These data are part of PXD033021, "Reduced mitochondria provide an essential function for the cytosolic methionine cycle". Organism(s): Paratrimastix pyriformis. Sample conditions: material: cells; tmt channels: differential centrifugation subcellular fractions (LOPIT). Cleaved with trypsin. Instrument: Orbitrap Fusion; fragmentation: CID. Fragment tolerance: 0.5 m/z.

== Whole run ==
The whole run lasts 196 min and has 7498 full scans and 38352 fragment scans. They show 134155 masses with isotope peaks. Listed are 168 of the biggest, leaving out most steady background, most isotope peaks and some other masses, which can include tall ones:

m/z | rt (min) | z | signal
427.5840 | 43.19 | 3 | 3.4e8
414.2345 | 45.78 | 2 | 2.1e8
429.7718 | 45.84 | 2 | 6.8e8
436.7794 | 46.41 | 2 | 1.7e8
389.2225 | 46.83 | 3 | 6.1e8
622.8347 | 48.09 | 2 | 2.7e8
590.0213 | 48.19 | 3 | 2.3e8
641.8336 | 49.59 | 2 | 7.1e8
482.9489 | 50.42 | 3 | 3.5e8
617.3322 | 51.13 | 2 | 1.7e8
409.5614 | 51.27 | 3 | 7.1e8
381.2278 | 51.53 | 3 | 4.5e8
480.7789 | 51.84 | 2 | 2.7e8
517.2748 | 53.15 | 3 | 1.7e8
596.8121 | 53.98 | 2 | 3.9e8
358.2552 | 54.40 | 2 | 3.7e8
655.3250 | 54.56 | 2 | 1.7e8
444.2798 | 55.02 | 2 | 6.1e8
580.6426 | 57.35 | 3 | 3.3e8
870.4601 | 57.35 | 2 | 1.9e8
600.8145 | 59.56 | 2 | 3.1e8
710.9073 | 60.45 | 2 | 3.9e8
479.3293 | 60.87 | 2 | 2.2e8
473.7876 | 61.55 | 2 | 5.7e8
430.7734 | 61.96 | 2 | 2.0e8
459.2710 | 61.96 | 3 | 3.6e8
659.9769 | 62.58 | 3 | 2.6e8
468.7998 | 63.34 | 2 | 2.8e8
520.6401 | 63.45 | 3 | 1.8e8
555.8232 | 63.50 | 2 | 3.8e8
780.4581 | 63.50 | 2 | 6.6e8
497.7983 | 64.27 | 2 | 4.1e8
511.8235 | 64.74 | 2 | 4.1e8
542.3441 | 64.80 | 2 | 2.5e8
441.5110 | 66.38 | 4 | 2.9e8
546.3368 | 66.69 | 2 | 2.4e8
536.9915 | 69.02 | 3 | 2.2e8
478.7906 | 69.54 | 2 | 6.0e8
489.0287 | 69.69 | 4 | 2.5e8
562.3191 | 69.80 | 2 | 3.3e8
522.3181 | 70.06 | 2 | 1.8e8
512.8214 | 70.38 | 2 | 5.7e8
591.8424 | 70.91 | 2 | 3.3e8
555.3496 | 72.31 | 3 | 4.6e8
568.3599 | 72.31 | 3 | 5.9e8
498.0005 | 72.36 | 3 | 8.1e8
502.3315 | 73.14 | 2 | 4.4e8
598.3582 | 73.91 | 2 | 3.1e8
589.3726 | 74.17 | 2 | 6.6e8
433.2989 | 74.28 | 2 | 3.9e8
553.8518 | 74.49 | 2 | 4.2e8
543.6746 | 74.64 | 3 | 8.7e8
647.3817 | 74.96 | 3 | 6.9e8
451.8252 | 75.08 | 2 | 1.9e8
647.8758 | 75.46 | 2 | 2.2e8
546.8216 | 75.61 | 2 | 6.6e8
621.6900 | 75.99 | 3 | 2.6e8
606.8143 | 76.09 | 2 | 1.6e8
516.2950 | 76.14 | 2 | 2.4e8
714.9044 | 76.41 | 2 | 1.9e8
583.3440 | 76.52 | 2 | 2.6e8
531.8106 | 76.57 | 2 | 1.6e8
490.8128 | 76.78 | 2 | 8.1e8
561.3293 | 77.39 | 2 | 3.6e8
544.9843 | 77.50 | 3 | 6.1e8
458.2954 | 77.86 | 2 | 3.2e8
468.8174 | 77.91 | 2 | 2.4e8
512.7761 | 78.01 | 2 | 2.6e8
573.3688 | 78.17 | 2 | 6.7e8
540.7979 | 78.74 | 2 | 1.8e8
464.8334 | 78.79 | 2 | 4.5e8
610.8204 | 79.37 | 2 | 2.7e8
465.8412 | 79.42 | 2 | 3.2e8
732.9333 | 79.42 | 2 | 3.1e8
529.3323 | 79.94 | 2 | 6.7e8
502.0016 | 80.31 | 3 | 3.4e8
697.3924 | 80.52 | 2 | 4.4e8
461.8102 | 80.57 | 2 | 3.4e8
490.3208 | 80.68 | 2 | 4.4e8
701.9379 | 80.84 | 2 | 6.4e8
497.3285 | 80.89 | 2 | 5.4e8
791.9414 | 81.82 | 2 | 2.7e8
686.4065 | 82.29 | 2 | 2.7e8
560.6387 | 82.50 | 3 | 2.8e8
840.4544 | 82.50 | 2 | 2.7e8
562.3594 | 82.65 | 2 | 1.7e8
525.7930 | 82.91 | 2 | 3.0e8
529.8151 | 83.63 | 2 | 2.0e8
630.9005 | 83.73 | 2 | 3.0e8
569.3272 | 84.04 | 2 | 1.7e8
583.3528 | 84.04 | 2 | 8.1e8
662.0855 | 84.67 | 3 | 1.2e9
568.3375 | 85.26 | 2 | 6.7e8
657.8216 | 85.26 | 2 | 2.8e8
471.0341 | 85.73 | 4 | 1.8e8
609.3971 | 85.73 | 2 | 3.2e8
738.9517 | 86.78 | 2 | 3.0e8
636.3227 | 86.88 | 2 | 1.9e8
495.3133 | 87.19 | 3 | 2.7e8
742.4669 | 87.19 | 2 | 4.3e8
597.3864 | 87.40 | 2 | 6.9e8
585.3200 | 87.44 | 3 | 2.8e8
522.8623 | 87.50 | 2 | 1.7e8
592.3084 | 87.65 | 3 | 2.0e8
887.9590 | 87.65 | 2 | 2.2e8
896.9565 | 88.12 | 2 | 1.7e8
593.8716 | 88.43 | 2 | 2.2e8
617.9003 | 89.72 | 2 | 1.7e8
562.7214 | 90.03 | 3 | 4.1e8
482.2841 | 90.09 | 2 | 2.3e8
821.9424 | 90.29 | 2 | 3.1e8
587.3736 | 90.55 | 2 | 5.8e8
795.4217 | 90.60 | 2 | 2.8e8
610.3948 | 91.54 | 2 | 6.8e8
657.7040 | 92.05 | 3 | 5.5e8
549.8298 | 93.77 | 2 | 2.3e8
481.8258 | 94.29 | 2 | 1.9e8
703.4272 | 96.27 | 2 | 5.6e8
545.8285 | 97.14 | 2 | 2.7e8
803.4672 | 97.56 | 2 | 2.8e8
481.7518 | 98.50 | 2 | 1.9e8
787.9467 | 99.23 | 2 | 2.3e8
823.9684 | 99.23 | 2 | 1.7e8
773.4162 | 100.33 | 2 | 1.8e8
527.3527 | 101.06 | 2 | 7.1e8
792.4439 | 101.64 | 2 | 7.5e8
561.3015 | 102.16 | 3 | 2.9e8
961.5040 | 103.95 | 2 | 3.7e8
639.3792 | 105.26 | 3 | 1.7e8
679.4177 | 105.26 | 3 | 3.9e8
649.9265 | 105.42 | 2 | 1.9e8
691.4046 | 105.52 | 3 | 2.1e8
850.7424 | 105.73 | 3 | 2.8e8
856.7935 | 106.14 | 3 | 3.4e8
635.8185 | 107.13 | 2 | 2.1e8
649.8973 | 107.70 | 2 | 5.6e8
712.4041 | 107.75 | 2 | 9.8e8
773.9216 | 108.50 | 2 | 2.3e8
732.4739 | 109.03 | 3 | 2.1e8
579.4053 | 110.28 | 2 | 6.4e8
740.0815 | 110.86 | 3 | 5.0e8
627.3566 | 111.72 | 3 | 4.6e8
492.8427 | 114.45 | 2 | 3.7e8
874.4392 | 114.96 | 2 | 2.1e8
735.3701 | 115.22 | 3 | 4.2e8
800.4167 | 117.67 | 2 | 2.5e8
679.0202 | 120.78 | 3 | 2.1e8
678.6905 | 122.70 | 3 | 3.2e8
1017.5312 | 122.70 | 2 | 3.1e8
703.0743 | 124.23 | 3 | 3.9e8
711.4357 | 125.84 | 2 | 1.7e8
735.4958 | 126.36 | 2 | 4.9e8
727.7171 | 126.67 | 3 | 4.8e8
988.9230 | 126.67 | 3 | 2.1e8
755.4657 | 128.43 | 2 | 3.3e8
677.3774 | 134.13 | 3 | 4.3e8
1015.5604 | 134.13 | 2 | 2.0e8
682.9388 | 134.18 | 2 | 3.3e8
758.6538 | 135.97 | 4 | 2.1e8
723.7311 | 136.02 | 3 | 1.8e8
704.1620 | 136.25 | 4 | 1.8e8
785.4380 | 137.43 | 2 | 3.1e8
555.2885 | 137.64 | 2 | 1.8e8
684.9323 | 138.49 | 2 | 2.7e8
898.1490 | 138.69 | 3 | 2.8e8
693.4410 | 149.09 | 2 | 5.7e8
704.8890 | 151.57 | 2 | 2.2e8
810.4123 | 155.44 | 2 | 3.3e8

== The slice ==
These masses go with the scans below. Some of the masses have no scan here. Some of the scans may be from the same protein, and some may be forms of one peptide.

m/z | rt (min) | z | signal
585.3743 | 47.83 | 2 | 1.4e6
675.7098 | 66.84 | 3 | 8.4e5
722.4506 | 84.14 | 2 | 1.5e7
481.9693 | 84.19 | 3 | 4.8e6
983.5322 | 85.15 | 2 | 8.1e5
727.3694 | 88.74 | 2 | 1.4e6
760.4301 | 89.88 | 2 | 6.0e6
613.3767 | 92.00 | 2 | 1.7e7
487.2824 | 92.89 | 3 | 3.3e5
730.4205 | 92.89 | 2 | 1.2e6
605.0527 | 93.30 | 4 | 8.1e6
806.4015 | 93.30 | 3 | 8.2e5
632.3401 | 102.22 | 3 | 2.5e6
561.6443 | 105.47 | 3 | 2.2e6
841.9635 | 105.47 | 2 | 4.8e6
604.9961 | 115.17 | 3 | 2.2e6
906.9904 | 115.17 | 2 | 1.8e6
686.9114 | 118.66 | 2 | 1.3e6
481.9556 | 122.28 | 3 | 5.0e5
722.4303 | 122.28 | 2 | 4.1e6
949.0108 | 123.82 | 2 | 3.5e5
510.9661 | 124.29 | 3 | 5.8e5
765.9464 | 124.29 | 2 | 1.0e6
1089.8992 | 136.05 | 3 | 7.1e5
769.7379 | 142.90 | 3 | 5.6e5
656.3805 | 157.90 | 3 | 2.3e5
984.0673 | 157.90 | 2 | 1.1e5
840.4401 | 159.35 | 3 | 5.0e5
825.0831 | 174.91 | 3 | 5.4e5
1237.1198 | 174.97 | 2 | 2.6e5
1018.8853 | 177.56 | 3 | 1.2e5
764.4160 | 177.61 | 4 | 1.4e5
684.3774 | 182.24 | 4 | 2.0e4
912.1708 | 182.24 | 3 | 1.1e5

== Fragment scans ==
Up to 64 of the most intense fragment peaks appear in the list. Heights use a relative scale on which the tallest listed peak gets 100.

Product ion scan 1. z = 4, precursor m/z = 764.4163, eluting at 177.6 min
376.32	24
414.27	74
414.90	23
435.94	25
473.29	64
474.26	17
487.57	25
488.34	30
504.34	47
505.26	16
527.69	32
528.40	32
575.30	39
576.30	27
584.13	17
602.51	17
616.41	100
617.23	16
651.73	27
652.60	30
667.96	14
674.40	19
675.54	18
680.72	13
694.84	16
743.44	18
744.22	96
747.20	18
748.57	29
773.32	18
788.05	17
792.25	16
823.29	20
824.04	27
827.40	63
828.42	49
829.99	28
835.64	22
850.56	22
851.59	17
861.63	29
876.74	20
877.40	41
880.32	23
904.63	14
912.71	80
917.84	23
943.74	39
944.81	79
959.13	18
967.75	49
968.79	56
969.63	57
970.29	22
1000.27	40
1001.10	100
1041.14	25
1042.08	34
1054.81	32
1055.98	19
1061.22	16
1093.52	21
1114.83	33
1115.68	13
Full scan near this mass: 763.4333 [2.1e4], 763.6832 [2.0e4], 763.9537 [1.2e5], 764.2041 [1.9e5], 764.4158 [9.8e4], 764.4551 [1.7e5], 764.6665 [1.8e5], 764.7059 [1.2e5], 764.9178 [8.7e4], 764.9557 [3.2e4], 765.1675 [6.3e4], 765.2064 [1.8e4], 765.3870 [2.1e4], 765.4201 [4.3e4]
ID: [+229.1629]-DTLTIMAANAAGQSIFVFFPQEPK[+229.1629]
Confidence in the match: 90%
Close rivals: none close
Annotated peaks: {"744.22": "b13^2", "912.71": "y14^2", "414.27": "y5^2", "473.29": "y2", "827.40": "y5", "967.75": "b17^2", "877.40": "y13^2", "1114.83": "b19^2", "376.32": "y1", "917.84": "b16^2", "835.64": "b15-H2O^2", "773.32": "b5", "788.05": "b14^2", "474.26": "y2 iso1", "602.51": "y3", "904.63": "b6", "680.72": "b12^2"}

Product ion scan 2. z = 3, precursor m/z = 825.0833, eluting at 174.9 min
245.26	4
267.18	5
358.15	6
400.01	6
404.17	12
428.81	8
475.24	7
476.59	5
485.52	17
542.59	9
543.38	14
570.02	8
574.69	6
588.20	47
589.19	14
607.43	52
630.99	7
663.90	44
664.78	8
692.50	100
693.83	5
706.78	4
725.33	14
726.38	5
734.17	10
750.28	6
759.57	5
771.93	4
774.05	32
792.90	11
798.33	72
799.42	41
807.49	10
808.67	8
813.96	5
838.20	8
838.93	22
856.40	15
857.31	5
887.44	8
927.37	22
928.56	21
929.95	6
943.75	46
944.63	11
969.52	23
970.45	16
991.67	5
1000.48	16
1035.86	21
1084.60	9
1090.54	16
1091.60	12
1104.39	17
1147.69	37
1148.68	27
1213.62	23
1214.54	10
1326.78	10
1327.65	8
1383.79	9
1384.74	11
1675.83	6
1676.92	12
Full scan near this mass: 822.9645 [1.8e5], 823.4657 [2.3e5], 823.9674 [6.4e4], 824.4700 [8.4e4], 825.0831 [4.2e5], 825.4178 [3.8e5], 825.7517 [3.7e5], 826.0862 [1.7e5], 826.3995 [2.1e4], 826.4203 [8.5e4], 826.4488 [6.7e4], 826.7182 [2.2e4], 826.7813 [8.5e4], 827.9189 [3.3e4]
ID: [+229.1629]-YGFQMLDELGYEPILAHTF
Confidence in the match: 99%
Close rivals: none close
Annotated peaks: {"692.50": "b10^2", "798.33": "y7", "607.43": "b8^2", "588.20": "y5", "943.75": "b14^2", "663.90": "b9^2", "799.42": "y7 iso1", "1147.69": "y10", "774.05": "b11^2", "1148.68": "y10 iso1", "969.52": "b6", "1213.62": "b8", "927.37": "y8", "1035.86": "b16^2", "485.52": "b6^2", "1104.39": "b17^2", "970.45": "b6 iso1", "1000.48": "b15^2", "1090.54": "y9", "856.40": "b5", "725.33": "b4", "589.19": "y5 iso1", "404.17": "y3", "1091.60": "y9 iso1", "1214.54": "b8 iso1", "1326.78": "b9", "1084.60": "b7", "1383.79": "b10", "838.20": "b12^2 or b5-H2O", "428.81": "b5^2", "1327.65": "b9 iso1", "630.99": "y11^2", "475.24": "y4", "929.95": "y16-H2O^2", "400.01": "y7^2", "1675.83": "b12", "574.69": "y10^2", "726.38": "b4 iso1", "857.31": "b5 iso1", "267.18": "y2"}

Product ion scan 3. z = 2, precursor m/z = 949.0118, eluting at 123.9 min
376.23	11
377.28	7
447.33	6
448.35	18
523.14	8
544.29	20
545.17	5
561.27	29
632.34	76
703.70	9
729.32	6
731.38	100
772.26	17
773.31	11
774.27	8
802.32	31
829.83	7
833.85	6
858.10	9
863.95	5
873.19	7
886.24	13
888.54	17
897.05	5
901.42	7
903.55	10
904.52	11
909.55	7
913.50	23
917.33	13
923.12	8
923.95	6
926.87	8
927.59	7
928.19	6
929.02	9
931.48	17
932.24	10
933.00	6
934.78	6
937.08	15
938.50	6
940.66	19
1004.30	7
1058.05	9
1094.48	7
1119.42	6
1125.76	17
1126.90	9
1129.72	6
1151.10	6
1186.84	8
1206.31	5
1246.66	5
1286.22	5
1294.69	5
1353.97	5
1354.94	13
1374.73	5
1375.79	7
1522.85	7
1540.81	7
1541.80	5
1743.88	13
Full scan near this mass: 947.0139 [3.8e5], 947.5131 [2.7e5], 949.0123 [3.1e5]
ID: [+229.1629]-QADLDMTLQEFK[+229.1629]
Confidence in the match: 65%
Close rivals: none close
Annotated peaks: {"544.29": "b3", "772.26": "b5", "1125.76": "y7", "376.23": "y1", "903.55": "b6", "1126.90": "y7 iso1", "523.14": "y2", "1004.30": "b7", "1522.85": "y11-NH3", "1374.73": "b10", "545.17": "b3 iso1"}

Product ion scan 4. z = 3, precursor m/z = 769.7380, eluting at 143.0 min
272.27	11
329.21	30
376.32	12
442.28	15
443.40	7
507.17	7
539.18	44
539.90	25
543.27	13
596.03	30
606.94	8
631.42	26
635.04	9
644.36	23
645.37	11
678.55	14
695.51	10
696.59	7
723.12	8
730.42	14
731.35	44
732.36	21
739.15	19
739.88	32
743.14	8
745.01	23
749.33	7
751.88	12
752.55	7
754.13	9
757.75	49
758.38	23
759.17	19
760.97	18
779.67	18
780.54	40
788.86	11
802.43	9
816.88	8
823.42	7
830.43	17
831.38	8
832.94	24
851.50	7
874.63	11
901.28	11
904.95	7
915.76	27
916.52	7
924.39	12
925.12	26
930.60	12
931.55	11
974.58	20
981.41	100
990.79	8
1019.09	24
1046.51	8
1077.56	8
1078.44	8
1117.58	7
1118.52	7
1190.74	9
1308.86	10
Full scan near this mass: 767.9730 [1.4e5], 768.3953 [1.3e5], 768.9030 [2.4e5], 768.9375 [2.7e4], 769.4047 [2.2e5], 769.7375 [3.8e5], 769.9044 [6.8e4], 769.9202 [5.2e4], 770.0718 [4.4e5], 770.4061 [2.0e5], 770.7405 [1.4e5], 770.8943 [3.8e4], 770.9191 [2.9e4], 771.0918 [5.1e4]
ID: [+229.1629]-NINAC[+57.0215]QFLADTVSTTLGPR
Confidence in the match: 99%
Close rivals: none close
Annotated peaks: {"539.18": "b7^2", "731.35": "y7", "329.21": "y3", "631.42": "b9^2", "644.36": "y6", "732.36": "y7 iso1", "830.43": "y8", "442.28": "y4", "730.42": "b11-H2O^2", "543.27": "y5", "930.60": "b6", "788.86": "b12^2", "645.37": "y6 iso1", "272.27": "y2 or y5^2", "1190.74": "b8", "802.43": "b5", "606.94": "y12-H2O^2", "831.38": "y8 iso1", "1077.56": "b7", "1046.51": "y10", "1117.58": "y11", "823.42": "b13-H2O^2"}

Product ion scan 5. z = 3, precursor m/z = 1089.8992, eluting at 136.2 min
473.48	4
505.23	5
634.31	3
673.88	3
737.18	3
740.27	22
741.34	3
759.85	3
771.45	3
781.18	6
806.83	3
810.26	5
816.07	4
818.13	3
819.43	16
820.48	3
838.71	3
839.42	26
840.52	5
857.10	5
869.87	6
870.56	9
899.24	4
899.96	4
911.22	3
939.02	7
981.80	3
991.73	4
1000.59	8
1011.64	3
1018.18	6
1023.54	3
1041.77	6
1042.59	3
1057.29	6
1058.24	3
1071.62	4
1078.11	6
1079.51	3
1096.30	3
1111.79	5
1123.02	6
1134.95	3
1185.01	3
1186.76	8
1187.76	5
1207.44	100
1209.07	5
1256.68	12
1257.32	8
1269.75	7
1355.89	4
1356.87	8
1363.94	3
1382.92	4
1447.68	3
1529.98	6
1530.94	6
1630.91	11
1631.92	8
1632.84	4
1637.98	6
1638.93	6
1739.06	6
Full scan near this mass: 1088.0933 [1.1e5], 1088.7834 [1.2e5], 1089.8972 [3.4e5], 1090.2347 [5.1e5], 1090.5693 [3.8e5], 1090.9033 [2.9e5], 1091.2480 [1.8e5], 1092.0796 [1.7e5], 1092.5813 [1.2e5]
ID: [+229.1629]-ATGAQIQTSVN[+0.9840]DITPSALGTC[+57.0215]GLFEEK[+229.1629]
Confidence in the match: 80%
Close rivals: none close
Annotated peaks: {"819.43": "y13^2", "1630.91": "b14", "1186.76": "b10", "1631.92": "b14 iso1", "1269.75": "y9", "1638.93": "y13 iso1", "1530.94": "b13 iso1", "1529.98": "b13", "1637.98": "y13", "1041.77": "y17^2", "1739.06": "y14", "1111.79": "y7", "816.07": "b14^2"}

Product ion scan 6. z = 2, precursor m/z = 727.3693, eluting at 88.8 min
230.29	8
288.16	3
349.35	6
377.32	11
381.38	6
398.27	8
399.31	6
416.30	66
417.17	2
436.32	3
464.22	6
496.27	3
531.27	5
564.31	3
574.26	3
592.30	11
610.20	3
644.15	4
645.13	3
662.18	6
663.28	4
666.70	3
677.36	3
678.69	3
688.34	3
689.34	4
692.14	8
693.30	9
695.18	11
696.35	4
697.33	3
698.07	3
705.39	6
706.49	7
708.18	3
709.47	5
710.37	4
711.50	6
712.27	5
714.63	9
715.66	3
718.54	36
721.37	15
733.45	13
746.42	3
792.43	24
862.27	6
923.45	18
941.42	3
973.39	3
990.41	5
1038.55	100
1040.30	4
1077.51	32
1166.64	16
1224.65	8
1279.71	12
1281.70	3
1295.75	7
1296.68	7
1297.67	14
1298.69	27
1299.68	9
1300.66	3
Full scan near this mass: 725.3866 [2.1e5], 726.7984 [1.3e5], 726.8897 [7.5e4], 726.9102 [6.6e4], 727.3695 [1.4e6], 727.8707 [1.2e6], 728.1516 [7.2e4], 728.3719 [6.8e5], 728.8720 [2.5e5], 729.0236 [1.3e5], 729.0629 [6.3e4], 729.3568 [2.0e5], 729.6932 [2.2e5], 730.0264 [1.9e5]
ID: [+229.1629]-FSQEAMDQLR
Confidence in the match: 99%
Close rivals: none close
Annotated peaks: {"1038.55": "b7", "416.30": "y3", "718.54": "prec-H2O^2", "1077.51": "y9", "792.43": "b5", "923.45": "b6", "1166.64": "b8", "721.37": "b4", "733.45": "y6", "1279.71": "b9", "377.32": "b1", "592.30": "b3", "693.30": "a4", "398.27": "y3-H2O", "349.35": "a1", "464.22": "b2", "531.27": "y4", "990.41": "y8", "973.39": "y8-NH3", "436.32": "a2", "564.31": "a3", "574.26": "b3-H2O", "288.16": "y2", "417.17": "y3 iso1"}

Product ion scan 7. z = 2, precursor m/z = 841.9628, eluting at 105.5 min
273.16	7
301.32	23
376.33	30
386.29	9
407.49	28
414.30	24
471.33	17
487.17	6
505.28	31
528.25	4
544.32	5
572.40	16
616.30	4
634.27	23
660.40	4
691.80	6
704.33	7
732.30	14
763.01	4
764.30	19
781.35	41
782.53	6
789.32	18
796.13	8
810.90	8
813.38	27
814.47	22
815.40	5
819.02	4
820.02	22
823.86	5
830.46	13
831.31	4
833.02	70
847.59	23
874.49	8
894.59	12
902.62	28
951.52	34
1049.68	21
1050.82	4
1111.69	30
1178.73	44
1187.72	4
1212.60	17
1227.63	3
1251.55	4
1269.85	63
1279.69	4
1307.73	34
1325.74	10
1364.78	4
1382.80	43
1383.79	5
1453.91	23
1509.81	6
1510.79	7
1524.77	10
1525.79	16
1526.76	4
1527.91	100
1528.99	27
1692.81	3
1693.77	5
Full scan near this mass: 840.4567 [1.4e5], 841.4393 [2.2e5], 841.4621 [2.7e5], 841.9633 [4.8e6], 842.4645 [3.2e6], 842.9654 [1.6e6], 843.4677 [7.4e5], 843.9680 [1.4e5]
ID: [+229.1629]-ALGTC[+57.0215]GLFEEK[+229.1629]
Confidence in the match: 99%
Close rivals: none close
Annotated peaks: {"833.02": "prec-H2O^2", "1269.85": "y9", "1178.73": "b9", "1382.80": "y10", "781.35": "y4", "1307.73": "b10", "951.52": "y6", "505.28": "y2", "1111.69": "y7", "376.33": "y1", "902.62": "b7", "414.30": "b2", "634.27": "y3", "301.32": "b1", "1049.68": "b8", "1212.60": "y8", "471.33": "b3", "572.40": "b4", "894.59": "y5", "386.29": "a2", "273.16": "a1", "782.53": "y4 iso1", "691.80": "y10^2", "544.32": "a4", "1383.79": "y10 iso1", "1050.82": "b8 iso1", "1364.78": "y10-H2O", "1279.69": "a10", "1251.55": "y9-H2O"}

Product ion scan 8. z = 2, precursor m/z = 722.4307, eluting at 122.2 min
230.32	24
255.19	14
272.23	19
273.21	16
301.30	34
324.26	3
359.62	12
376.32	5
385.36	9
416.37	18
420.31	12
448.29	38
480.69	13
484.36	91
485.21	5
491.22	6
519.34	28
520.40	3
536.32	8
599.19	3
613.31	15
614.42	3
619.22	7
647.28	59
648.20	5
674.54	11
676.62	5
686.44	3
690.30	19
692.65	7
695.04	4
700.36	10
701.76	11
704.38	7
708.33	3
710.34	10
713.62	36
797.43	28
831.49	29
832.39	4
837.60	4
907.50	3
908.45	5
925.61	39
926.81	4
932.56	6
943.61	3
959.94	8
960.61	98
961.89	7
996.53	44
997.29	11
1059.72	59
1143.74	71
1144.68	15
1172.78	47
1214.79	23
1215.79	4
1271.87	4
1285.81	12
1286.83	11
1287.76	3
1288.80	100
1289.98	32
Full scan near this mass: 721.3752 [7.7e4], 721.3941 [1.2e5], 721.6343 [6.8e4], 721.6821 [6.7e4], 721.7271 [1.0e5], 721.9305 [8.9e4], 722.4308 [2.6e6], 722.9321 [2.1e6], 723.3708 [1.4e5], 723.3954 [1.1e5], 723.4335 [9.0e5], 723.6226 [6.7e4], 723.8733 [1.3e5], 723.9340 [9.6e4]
ID: [+229.1629]-AFAQALEVIPR
Confidence in the match: 99%
Close rivals: none close
Annotated peaks: {"960.61": "b7", "484.36": "y4", "1143.74": "y10", "647.28": "b4", "1059.72": "b8", "1172.78": "b9", "996.53": "y9", "925.61": "y8", "448.29": "b2", "713.62": "prec-H2O^2", "301.30": "b1", "831.49": "b6", "797.43": "y7", "519.34": "b3", "272.23": "y2", "1144.68": "y10 iso1", "613.31": "y5", "255.19": "y2-NH3", "420.31": "a2", "700.36": "b5-H2O", "385.36": "y3", "932.56": "a7", "491.22": "a3", "908.45": "y8-NH3", "648.20": "b4 iso1", "485.21": "y4 iso1", "832.39": "b6 iso1", "926.81": "y8 iso1", "708.33": "y6-H2O", "943.61": "b7-NH3", "614.42": "y5 iso1", "520.40": "b3 iso1", "907.50": "y8-H2O"}

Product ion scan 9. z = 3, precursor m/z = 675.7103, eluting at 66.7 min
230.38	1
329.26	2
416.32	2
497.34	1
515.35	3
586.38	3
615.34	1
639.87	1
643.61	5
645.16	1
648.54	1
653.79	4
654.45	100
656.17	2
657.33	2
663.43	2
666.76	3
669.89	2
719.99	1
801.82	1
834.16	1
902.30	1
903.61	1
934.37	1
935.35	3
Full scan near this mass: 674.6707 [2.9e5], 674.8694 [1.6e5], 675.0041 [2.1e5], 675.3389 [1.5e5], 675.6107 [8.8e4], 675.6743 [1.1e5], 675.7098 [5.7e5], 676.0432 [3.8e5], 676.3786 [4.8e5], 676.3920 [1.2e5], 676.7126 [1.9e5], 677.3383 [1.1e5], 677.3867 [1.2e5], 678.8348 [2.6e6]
ID: unknown

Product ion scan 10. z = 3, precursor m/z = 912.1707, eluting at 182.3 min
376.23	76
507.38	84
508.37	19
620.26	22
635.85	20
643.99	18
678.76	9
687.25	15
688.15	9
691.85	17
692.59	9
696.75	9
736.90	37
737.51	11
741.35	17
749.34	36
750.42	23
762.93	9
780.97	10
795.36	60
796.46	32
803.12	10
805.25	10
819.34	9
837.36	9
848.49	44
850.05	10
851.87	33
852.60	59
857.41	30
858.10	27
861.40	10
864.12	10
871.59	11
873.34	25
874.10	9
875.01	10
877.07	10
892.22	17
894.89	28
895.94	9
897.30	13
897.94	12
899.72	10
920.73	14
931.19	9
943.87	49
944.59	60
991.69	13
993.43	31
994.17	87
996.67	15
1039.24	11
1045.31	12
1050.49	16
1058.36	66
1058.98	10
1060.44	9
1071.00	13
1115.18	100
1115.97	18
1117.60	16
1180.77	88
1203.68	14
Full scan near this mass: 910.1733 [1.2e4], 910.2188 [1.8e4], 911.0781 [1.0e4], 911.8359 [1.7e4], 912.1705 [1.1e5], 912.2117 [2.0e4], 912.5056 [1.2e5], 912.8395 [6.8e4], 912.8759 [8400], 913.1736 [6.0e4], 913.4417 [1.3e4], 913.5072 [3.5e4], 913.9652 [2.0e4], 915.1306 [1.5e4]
ID: [+229.1629]-SQDAEIGDGTTSVVLIAVELMK[+229.1629]
Confidence in the match: 90%
Close rivals: none close
Annotated peaks: {"507.38": "y2", "376.23": "y1", "1058.36": "b19^2", "795.36": "b14^2", "943.87": "b17^2", "848.49": "y5", "736.90": "b13-H2O^2", "749.34": "y4", "851.87": "b15^2", "993.43": "b18^2", "873.34": "b6", "620.26": "y3", "508.37": "y2 iso1", "687.25": "b12-H2O^2", "696.75": "b12^2"}

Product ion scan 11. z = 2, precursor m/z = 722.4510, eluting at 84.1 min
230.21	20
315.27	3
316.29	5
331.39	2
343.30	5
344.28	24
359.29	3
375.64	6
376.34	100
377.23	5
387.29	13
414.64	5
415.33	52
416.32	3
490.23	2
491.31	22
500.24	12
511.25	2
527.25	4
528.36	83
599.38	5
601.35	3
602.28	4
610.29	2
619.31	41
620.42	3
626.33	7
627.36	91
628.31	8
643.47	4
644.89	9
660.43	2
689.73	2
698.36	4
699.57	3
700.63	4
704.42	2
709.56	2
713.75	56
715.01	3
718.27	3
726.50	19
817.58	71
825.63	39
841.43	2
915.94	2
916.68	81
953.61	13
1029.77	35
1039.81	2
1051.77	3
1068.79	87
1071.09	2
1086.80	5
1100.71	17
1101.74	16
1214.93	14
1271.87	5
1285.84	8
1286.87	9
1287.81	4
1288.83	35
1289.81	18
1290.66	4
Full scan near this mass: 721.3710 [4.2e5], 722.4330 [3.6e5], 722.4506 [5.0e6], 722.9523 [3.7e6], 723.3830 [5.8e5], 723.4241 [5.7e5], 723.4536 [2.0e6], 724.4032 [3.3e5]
ID: [+229.1629]-NAIVVVQDK[+229.1629]
Confidence in the match: 99%
Close rivals: none close
Annotated peaks: {"376.34": "y1", "627.36": "b4", "1068.79": "b8", "528.36": "b3", "916.68": "y6", "817.58": "y5", "713.75": "prec-H2O^2", "415.33": "b2", "619.31": "y3", "825.63": "b6", "1029.77": "y7", "344.28": "b1", "491.31": "y2", "726.50": "b5", "1100.71": "y8", "387.29": "a2", "953.61": "b7", "628.31": "b4 iso1", "599.38": "a4", "316.29": "a1", "377.23": "y1 iso1", "1051.77": "b8-NH3", "416.32": "b2 iso1", "359.29": "y1-NH3", "601.35": "y3-H2O", "620.42": "y3 iso1", "709.56": "b5-NH3"}

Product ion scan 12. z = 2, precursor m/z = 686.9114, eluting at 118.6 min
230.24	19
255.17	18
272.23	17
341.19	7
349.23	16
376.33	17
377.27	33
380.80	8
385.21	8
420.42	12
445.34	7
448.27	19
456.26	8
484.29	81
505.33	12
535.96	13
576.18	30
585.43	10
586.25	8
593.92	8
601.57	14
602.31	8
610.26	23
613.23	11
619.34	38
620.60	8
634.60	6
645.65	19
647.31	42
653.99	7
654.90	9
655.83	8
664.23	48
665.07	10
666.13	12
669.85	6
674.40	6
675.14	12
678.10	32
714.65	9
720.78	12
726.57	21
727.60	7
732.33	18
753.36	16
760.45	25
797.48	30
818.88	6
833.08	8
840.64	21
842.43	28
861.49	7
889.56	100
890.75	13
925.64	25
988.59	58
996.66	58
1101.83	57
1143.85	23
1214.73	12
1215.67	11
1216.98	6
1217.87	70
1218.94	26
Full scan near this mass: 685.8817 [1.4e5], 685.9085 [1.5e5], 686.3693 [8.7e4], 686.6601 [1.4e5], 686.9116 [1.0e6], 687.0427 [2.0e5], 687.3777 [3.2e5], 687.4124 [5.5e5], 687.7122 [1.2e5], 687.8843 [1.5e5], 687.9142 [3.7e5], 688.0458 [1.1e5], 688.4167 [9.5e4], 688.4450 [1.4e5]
Relative to scan 8, this peptide measures about 71.04 Da lighter. Recurring here: scan 8's y2, y3, y4, y5, y7, y8 and y9. Shifted by that mass: that scan's b2 to 377.27 (b1 here), b3 to 448.27 (b2 here), b4 to 576.18 (b3 here), b6 to 760.45 (b5 here), b7 to 889.56 (b6 here).
ID: [+229.1629]-FAQALEVIPR
Confidence in the match: 99%
Close rivals: none close
Annotated peaks: {"889.56": "b6", "484.29": "y4", "996.66": "y9", "988.59": "b7", "1101.83": "b8", "647.31": "b4", "619.34": "a4", "377.27": "b1", "678.10": "prec-H2O^2", "797.48": "y7", "576.18": "b3", "925.64": "y8", "760.45": "b5", "726.57": "y6", "448.27": "b2", "255.17": "y2-NH3", "272.23": "y2", "349.23": "a1", "890.75": "b6 iso1", "420.42": "a2", "613.23": "y5", "385.21": "y3", "861.49": "a6", "727.60": "y6 iso1"}

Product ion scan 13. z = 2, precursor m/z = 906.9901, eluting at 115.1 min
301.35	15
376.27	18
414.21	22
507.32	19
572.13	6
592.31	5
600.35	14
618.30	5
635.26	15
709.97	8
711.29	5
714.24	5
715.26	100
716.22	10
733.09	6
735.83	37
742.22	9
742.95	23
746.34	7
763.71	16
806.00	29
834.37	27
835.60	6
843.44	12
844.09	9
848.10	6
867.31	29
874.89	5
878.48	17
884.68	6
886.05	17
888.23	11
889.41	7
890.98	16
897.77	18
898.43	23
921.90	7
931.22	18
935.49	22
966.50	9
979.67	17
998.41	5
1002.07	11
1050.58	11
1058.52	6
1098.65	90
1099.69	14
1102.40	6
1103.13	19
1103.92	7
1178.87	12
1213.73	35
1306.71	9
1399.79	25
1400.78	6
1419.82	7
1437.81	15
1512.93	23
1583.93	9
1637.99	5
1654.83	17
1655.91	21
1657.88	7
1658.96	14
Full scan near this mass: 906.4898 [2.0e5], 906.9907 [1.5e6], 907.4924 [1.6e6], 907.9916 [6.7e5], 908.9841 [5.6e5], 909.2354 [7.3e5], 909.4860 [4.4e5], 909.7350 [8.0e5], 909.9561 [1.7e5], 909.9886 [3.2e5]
ID: [+229.1629]-ALWDYTAQQMK[+229.1629]
Confidence in the match: 99%
Close rivals: none close
Annotated peaks: {"715.26": "b4", "1098.65": "y7", "1213.73": "y8", "834.37": "y5", "1399.79": "y9", "1512.93": "y10", "935.49": "y6", "414.21": "b2", "507.32": "y2", "376.27": "y1", "897.77": "prec-H2O^2", "979.67": "b6", "878.48": "b5", "301.35": "b1", "635.26": "y3", "1437.81": "b10", "1099.69": "y7 iso1", "600.35": "b3", "1178.87": "b8", "1050.58": "b7", "716.22": "b4 iso1", "1306.71": "b9", "1419.82": "b10-H2O", "746.34": "y4-NH3", "1400.78": "y9 iso1", "618.30": "y3-NH3"}

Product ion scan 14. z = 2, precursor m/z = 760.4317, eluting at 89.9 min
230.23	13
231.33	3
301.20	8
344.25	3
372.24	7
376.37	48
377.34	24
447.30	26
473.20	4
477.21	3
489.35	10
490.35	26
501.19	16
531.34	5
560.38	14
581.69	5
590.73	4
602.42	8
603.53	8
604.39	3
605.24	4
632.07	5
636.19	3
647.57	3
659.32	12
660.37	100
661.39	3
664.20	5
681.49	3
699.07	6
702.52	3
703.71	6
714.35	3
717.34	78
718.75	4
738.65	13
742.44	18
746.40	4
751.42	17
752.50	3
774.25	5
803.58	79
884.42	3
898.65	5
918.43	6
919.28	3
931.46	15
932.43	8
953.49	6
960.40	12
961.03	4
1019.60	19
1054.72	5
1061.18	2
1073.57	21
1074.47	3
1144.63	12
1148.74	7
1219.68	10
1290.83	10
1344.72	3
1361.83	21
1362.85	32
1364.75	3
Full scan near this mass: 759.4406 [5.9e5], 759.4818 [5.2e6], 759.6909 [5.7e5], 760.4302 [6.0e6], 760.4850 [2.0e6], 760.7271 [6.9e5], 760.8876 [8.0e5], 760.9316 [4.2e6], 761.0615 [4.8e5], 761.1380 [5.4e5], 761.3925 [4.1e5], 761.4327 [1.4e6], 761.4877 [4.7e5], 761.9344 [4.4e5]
ID: [+229.1629]-AAETDGWIAK[+229.1629]
Confidence in the match: 99%
Close rivals: none close
Annotated peaks: {"803.58": "y5", "717.34": "b5", "376.37": "y1", "447.30": "y2", "1073.57": "b8", "1019.60": "y7", "751.42": "prec-H2O^2", "501.19": "b3", "560.38": "y3", "960.40": "b7", "1144.63": "b9", "1219.68": "y9", "602.42": "b4", "301.20": "b1", "1148.74": "y8", "372.24": "b2", "1074.47": "b8 iso1", "344.25": "a2"}

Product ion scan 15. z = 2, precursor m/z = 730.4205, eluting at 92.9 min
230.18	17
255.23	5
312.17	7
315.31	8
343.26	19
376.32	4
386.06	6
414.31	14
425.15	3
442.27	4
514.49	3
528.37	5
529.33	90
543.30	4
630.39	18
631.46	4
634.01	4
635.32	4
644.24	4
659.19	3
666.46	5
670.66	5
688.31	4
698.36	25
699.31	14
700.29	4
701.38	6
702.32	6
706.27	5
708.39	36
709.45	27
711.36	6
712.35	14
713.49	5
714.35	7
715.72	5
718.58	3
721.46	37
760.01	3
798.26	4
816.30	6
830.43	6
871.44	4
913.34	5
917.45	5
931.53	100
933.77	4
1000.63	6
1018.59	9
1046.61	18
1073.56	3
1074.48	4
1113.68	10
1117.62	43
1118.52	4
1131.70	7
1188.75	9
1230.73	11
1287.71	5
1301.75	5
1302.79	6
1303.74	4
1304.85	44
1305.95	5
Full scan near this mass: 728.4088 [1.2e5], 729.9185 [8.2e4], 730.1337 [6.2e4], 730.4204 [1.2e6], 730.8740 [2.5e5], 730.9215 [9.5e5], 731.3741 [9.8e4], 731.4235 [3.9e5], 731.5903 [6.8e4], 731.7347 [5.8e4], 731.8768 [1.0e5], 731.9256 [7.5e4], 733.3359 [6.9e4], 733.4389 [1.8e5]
Compared with scan 4, this peptide measures about 847.37 Da lighter. Recurring here: that scan's y4, y5, y8, y10 and y11. Shifted by that mass: that scan's b8 to 343.26 (b1 here).
ID: [+229.1629]-LADTVSTTLGPR
Confidence in the match: 99%
Close rivals: none close
Annotated peaks: {"931.53": "y9", "529.33": "b3", "1117.62": "y11", "721.46": "prec-H2O^2", "343.26": "b1", "1046.61": "y10", "630.39": "b4", "414.31": "b2", "1113.68": "b9-H2O", "1188.75": "b10", "1018.59": "b8", "315.31": "a1", "714.35": "y7-NH3", "312.17": "y3-NH3", "1131.70": "b9", "830.43": "y8", "701.38": "a5", "1000.63": "b8-H2O", "711.36": "b5-H2O", "917.45": "b7", "255.23": "y2-NH3", "442.27": "y4", "543.30": "y5", "1118.52": "y11 iso1", "631.46": "b4 iso1"}

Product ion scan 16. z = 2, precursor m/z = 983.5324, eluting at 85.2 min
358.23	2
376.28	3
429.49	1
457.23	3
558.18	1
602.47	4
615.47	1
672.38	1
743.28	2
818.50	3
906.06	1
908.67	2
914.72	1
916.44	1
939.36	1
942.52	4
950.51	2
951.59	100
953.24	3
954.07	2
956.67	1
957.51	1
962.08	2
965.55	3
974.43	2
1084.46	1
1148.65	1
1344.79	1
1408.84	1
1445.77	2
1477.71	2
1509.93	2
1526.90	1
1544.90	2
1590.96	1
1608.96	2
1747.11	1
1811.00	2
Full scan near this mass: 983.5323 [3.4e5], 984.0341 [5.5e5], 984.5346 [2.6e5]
ID: [+229.1629]-QVTGGAM[+15.9949]EESELIK[+229.1629]
Confidence in the match: 90%
Close rivals: none close
Annotated peaks: {"602.47": "y3", "818.50": "y5", "376.28": "y1", "457.23": "b2", "974.43": "prec-H2O^2", "1477.71": "b12"}

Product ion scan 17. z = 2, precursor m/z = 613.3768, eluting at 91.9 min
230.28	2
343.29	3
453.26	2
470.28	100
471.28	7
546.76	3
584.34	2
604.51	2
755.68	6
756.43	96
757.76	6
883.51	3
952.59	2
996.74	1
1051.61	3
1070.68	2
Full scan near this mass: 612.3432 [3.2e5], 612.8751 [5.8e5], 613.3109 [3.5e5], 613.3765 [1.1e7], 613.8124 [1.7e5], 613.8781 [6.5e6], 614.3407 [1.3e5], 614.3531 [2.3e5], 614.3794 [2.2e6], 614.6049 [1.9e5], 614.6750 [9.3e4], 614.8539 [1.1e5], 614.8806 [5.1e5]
ID: [+229.1629]-IQLGDPVVR
Confidence in the match: 99%
Close rivals: none close
Annotated peaks: {"470.28": "y4", "756.43": "b5", "471.28": "b2", "883.51": "y8", "343.29": "b1", "1051.61": "b8", "952.59": "b7", "584.34": "b3"}

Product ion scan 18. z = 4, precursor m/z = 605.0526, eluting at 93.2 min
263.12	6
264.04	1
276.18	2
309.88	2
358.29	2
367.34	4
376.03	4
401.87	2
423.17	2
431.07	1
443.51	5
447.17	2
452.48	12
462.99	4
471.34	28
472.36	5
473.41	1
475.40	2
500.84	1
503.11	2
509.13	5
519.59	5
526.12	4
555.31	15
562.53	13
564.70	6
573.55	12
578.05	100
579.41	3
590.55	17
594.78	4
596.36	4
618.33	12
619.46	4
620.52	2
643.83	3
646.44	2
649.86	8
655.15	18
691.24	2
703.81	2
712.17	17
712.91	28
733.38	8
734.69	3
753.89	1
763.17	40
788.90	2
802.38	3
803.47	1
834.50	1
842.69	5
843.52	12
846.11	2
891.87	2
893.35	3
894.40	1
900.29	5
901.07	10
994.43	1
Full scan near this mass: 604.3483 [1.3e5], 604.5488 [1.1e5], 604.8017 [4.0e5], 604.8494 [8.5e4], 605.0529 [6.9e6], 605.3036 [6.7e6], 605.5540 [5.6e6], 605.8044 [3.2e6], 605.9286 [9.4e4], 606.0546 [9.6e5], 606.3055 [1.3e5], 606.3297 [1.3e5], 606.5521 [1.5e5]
ID: [+229.1629]-GAIFDC[+57.0215]TDEAALYHQAHLR
Confidence in the match: 99%
Close rivals: none close
Annotated peaks: {"763.17": "y13^2", "471.34": "b3", "655.15": "y11^2 or b10^2", "712.17": "y12^2", "590.55": "y10^2", "562.53": "y14^3", "618.33": "b4", "733.38": "b5", "649.86": "y16^3", "900.29": "y15^2", "472.36": "b3 iso1", "619.46": "b4 iso1", "893.35": "b6", "358.29": "b2", "894.40": "b6 iso1"}

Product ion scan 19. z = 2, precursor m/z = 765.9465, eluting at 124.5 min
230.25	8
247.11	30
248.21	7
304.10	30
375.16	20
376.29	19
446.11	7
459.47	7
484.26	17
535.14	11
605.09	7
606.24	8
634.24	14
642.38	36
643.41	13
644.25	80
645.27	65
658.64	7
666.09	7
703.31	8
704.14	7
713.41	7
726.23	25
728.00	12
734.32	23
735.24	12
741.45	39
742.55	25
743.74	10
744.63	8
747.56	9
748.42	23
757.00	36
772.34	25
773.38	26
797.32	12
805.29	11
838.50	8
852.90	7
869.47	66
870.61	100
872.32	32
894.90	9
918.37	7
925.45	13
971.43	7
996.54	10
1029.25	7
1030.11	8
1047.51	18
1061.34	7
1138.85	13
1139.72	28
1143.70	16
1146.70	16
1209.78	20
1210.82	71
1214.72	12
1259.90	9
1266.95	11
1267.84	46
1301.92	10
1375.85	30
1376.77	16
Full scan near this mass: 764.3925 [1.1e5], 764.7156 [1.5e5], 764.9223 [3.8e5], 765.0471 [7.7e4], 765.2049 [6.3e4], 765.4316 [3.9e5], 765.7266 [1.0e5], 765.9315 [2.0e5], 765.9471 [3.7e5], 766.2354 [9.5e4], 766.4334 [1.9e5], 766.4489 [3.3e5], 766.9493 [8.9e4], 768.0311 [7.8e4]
Compared with scan 8, this peptide measures about 87.03 Da heavier. The peaks in common include scan 8's y4, y7, y8, y9 and y10. Moved by the same mass: that scan's b2 to 535.14 (b3 here), b3 to 606.24 (b4 here), b4 to 734.32 (b5 here), b6 to 918.37 (b7 here), b7 to 1047.51 (b8 here).
ID: [+229.1629]-SAFAQALEVIPR
Confidence in the match: 90%
Close rivals: none close
Annotated peaks: {"757.00": "prec-H2O^2", "726.23": "y6", "734.32": "b5", "1047.51": "b8", "484.26": "y4", "1143.70": "y10", "1146.70": "b9", "925.45": "y8", "735.24": "b5 iso1", "1214.72": "y11", "797.32": "y7", "805.29": "b6", "535.14": "b3", "996.54": "y9", "1259.90": "b10", "606.24": "b4", "918.37": "b7"}

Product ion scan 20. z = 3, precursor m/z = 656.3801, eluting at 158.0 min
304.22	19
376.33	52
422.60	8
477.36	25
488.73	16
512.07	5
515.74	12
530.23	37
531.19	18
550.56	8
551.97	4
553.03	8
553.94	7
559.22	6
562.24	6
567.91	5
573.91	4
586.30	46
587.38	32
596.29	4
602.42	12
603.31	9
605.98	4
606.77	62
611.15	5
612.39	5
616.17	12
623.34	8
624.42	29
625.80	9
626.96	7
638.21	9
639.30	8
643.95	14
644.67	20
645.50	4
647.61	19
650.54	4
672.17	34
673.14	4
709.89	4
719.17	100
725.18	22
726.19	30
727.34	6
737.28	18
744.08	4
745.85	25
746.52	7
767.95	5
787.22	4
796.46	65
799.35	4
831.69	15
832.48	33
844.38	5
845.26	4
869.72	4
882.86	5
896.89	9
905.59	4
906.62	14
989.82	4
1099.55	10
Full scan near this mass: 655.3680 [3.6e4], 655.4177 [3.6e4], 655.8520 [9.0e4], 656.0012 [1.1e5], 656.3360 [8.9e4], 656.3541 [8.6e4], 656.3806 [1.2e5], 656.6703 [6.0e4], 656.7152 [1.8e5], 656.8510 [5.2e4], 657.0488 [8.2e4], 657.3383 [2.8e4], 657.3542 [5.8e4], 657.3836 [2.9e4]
ID: [+229.1629]-SIVDAEWSIIFTK[+229.1629]
Confidence in the match: 99%
Close rivals: none close
Annotated peaks: {"796.46": "b12^2", "606.77": "b9-H2O^2", "376.33": "y1", "672.17": "b10^2", "624.42": "y3", "745.85": "b11^2", "477.36": "y2", "737.28": "y4 or b11-H2O^2", "616.17": "b9^2", "515.74": "b7^2", "1099.55": "b8-H2O", "550.56": "b8-H2O^2", "844.38": "b6"}

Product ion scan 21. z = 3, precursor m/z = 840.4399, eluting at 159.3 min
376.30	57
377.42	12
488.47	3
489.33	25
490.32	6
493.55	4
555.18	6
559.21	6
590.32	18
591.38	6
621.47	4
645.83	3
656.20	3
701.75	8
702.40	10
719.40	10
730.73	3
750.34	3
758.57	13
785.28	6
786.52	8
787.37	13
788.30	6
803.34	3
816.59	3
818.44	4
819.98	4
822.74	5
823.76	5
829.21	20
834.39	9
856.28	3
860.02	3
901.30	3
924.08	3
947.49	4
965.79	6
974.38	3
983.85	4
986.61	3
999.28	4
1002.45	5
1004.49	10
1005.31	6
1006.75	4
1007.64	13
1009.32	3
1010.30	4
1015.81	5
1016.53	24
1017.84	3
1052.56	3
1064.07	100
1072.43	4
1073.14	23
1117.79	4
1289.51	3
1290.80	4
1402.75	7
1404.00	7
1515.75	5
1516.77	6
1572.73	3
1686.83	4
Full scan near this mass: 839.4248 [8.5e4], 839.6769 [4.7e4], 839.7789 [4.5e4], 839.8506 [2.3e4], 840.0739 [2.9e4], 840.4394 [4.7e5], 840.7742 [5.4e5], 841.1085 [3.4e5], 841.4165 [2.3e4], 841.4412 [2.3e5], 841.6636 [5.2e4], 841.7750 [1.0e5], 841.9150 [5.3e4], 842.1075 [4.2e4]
ID: NALNAATEAC[+57.0215]C[+57.0215]LILGIDETIK[+229.1629]
Confidence in the match: 99%
Close rivals: none close
Annotated peaks: {"376.30": "y1", "489.33": "y2", "590.32": "y3", "787.37": "b15^2", "758.57": "b14^2", "377.42": "y1 iso1", "1004.49": "y7", "702.40": "y4-NH3", "719.40": "y4", "834.39": "y5", "701.75": "b13^2", "591.38": "y3 iso1", "1516.77": "b14 iso1", "785.28": "b8", "555.18": "b6", "1005.31": "y7 iso1", "490.32": "y2 iso1", "1515.75": "b14", "947.49": "y6", "1072.43": "b20^2", "1289.51": "b12", "1572.73": "b15", "856.28": "b9", "656.20": "b7"}

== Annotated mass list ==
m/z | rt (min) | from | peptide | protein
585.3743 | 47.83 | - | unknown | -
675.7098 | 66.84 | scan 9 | unknown | -
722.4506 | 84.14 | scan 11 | [+229.1629]-NAIVVVQDK[+229.1629] | DNA-directed RNA polymerases I (A0ABQ8UQG1)
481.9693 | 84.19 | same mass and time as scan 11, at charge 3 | [+229.1629]-NAIVVVQDK[+229.1629] | DNA-directed RNA polymerases I (A0ABQ8UQG1)
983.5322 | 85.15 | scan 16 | [+229.1629]-QVTGGAM[+15.9949]EESELIK[+229.1629] | T-complex protein 1 subunit eta (A0ABQ8U6R9)
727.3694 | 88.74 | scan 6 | [+229.1629]-FSQEAMDQLR | DNA replication licensing factor MCM6 (A0ABQ8UM58)
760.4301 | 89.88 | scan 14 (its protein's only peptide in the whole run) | [+229.1629]-AAETDGWIAK[+229.1629] | Glycine cleavage system H protein (B0F467) (rests on one peptide)
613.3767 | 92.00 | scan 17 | [+229.1629]-IQLGDPVVR | DNA-directed RNA polymerases I (A0ABQ8UQG1)
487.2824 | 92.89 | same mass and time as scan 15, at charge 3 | [+229.1629]-LADTVSTTLGPR | T-complex protein 1 subunit eta (A0ABQ8U6R9)
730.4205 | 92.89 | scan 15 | [+229.1629]-LADTVSTTLGPR | T-complex protein 1 subunit eta (A0ABQ8U6R9)
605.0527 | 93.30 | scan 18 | [+229.1629]-GAIFDC[+57.0215]TDEAALYHQAHLR | Molybdenum cofactor sulfurase (A0ABQ8USH1)
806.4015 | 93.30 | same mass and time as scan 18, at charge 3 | [+229.1629]-GAIFDC[+57.0215]TDEAALYHQAHLR | Molybdenum cofactor sulfurase (A0ABQ8USH1)
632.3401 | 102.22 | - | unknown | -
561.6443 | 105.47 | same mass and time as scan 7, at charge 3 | [+229.1629]-ALGTC[+57.0215]GLFEEK[+229.1629] | T-complex protein 1 subunit eta (A0ABQ8U6R9)
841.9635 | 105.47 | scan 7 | [+229.1629]-ALGTC[+57.0215]GLFEEK[+229.1629] | T-complex protein 1 subunit eta (A0ABQ8U6R9)
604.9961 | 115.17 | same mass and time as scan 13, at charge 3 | [+229.1629]-ALWDYTAQQMK[+229.1629] | Molybdenum cofactor sulfurase (A0ABQ8USH1)
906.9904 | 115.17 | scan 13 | [+229.1629]-ALWDYTAQQMK[+229.1629] | Molybdenum cofactor sulfurase (A0ABQ8USH1)
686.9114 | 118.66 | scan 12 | [+229.1629]-FAQALEVIPR | T-complex protein 1 subunit eta (A0ABQ8U6R9)
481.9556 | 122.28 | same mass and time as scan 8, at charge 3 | [+229.1629]-AFAQALEVIPR | T-complex protein 1 subunit eta (A0ABQ8U6R9)
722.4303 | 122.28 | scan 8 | [+229.1629]-AFAQALEVIPR | T-complex protein 1 subunit eta (A0ABQ8U6R9)
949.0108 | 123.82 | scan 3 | [+229.1629]-QADLDMTLQEFK[+229.1629] (uncertain) | DNA-directed RNA polymerases I (A0ABQ8UQG1), if the peptide is right
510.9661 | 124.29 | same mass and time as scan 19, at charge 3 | [+229.1629]-SAFAQALEVIPR | T-complex protein 1 subunit eta (A0ABQ8U6R9)
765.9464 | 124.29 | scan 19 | [+229.1629]-SAFAQALEVIPR | T-complex protein 1 subunit eta (A0ABQ8U6R9)
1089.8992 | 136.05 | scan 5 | [+229.1629]-ATGAQIQTSVN[+0.9840]DITPSALGTC[+57.0215]GLFEEK[+229.1629] (uncertain) | T-complex protein 1 subunit eta (A0ABQ8U6R9), if the peptide is right
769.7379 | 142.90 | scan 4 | [+229.1629]-NINAC[+57.0215]QFLADTVSTTLGPR | T-complex protein 1 subunit eta (A0ABQ8U6R9)
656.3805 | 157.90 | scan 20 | [+229.1629]-SIVDAEWSIIFTK[+229.1629] | T-complex protein 1 subunit eta (A0ABQ8U6R9)
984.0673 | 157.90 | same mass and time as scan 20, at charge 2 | [+229.1629]-SIVDAEWSIIFTK[+229.1629] | T-complex protein 1 subunit eta (A0ABQ8U6R9)
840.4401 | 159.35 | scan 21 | NALNAATEAC[+57.0215]C[+57.0215]LILGIDETIK[+229.1629] | T-complex protein 1 subunit eta (A0ABQ8U6R9)
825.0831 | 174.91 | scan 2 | [+229.1629]-YGFQMLDELGYEPILAHTF | Molybdenum cofactor sulfurase (A0ABQ8USH1)
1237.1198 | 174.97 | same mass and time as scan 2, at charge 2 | [+229.1629]-YGFQMLDELGYEPILAHTF | Molybdenum cofactor sulfurase (A0ABQ8USH1)
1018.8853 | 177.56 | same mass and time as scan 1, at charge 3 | [+229.1629]-DTLTIMAANAAGQSIFVFFPQEPK[+229.1629] | DNA-directed RNA polymerases I (A0ABQ8UQG1)
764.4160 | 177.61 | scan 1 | [+229.1629]-DTLTIMAANAAGQSIFVFFPQEPK[+229.1629] | DNA-directed RNA polymerases I (A0ABQ8UQG1)
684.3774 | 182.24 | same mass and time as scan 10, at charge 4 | [+229.1629]-SQDAEIGDGTTSVVLIAVELMK[+229.1629] | T-complex protein 1 subunit eta (A0ABQ8U6R9)
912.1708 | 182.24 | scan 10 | [+229.1629]-SQDAEIGDGTTSVVLIAVELMK[+229.1629] | T-complex protein 1 subunit eta (A0ABQ8U6R9)

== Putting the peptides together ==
- Scans 1, 11 and 17: 3 peptides of DNA-directed RNA polymerases I (PAPYR_2523, A0ABQ8UQG1). These scans cover residues 52-75, 95-103 and 153-161 of its 190 residues. Scan 3 may belong here too.
- Scans 2, 13 and 18: 3 peptides of Molybdenum cofactor sulfurase (PAPYR_1951, A0ABQ8USH1). These scans cover residues 207-225 and 427-456 of its 598 residues.
- Scans 4, 7, 8, 10, 12, 15, 16, 19, 20 and 21: 10 peptides of T-complex protein 1 subunit eta (PAPYR_10108, A0ABQ8U6R9). These scans cover residues 3-21, 63-84, 177-190, 243-255, 319-329, 414-425 and 479-499 of its 537 residues. Scan 5 may belong here too.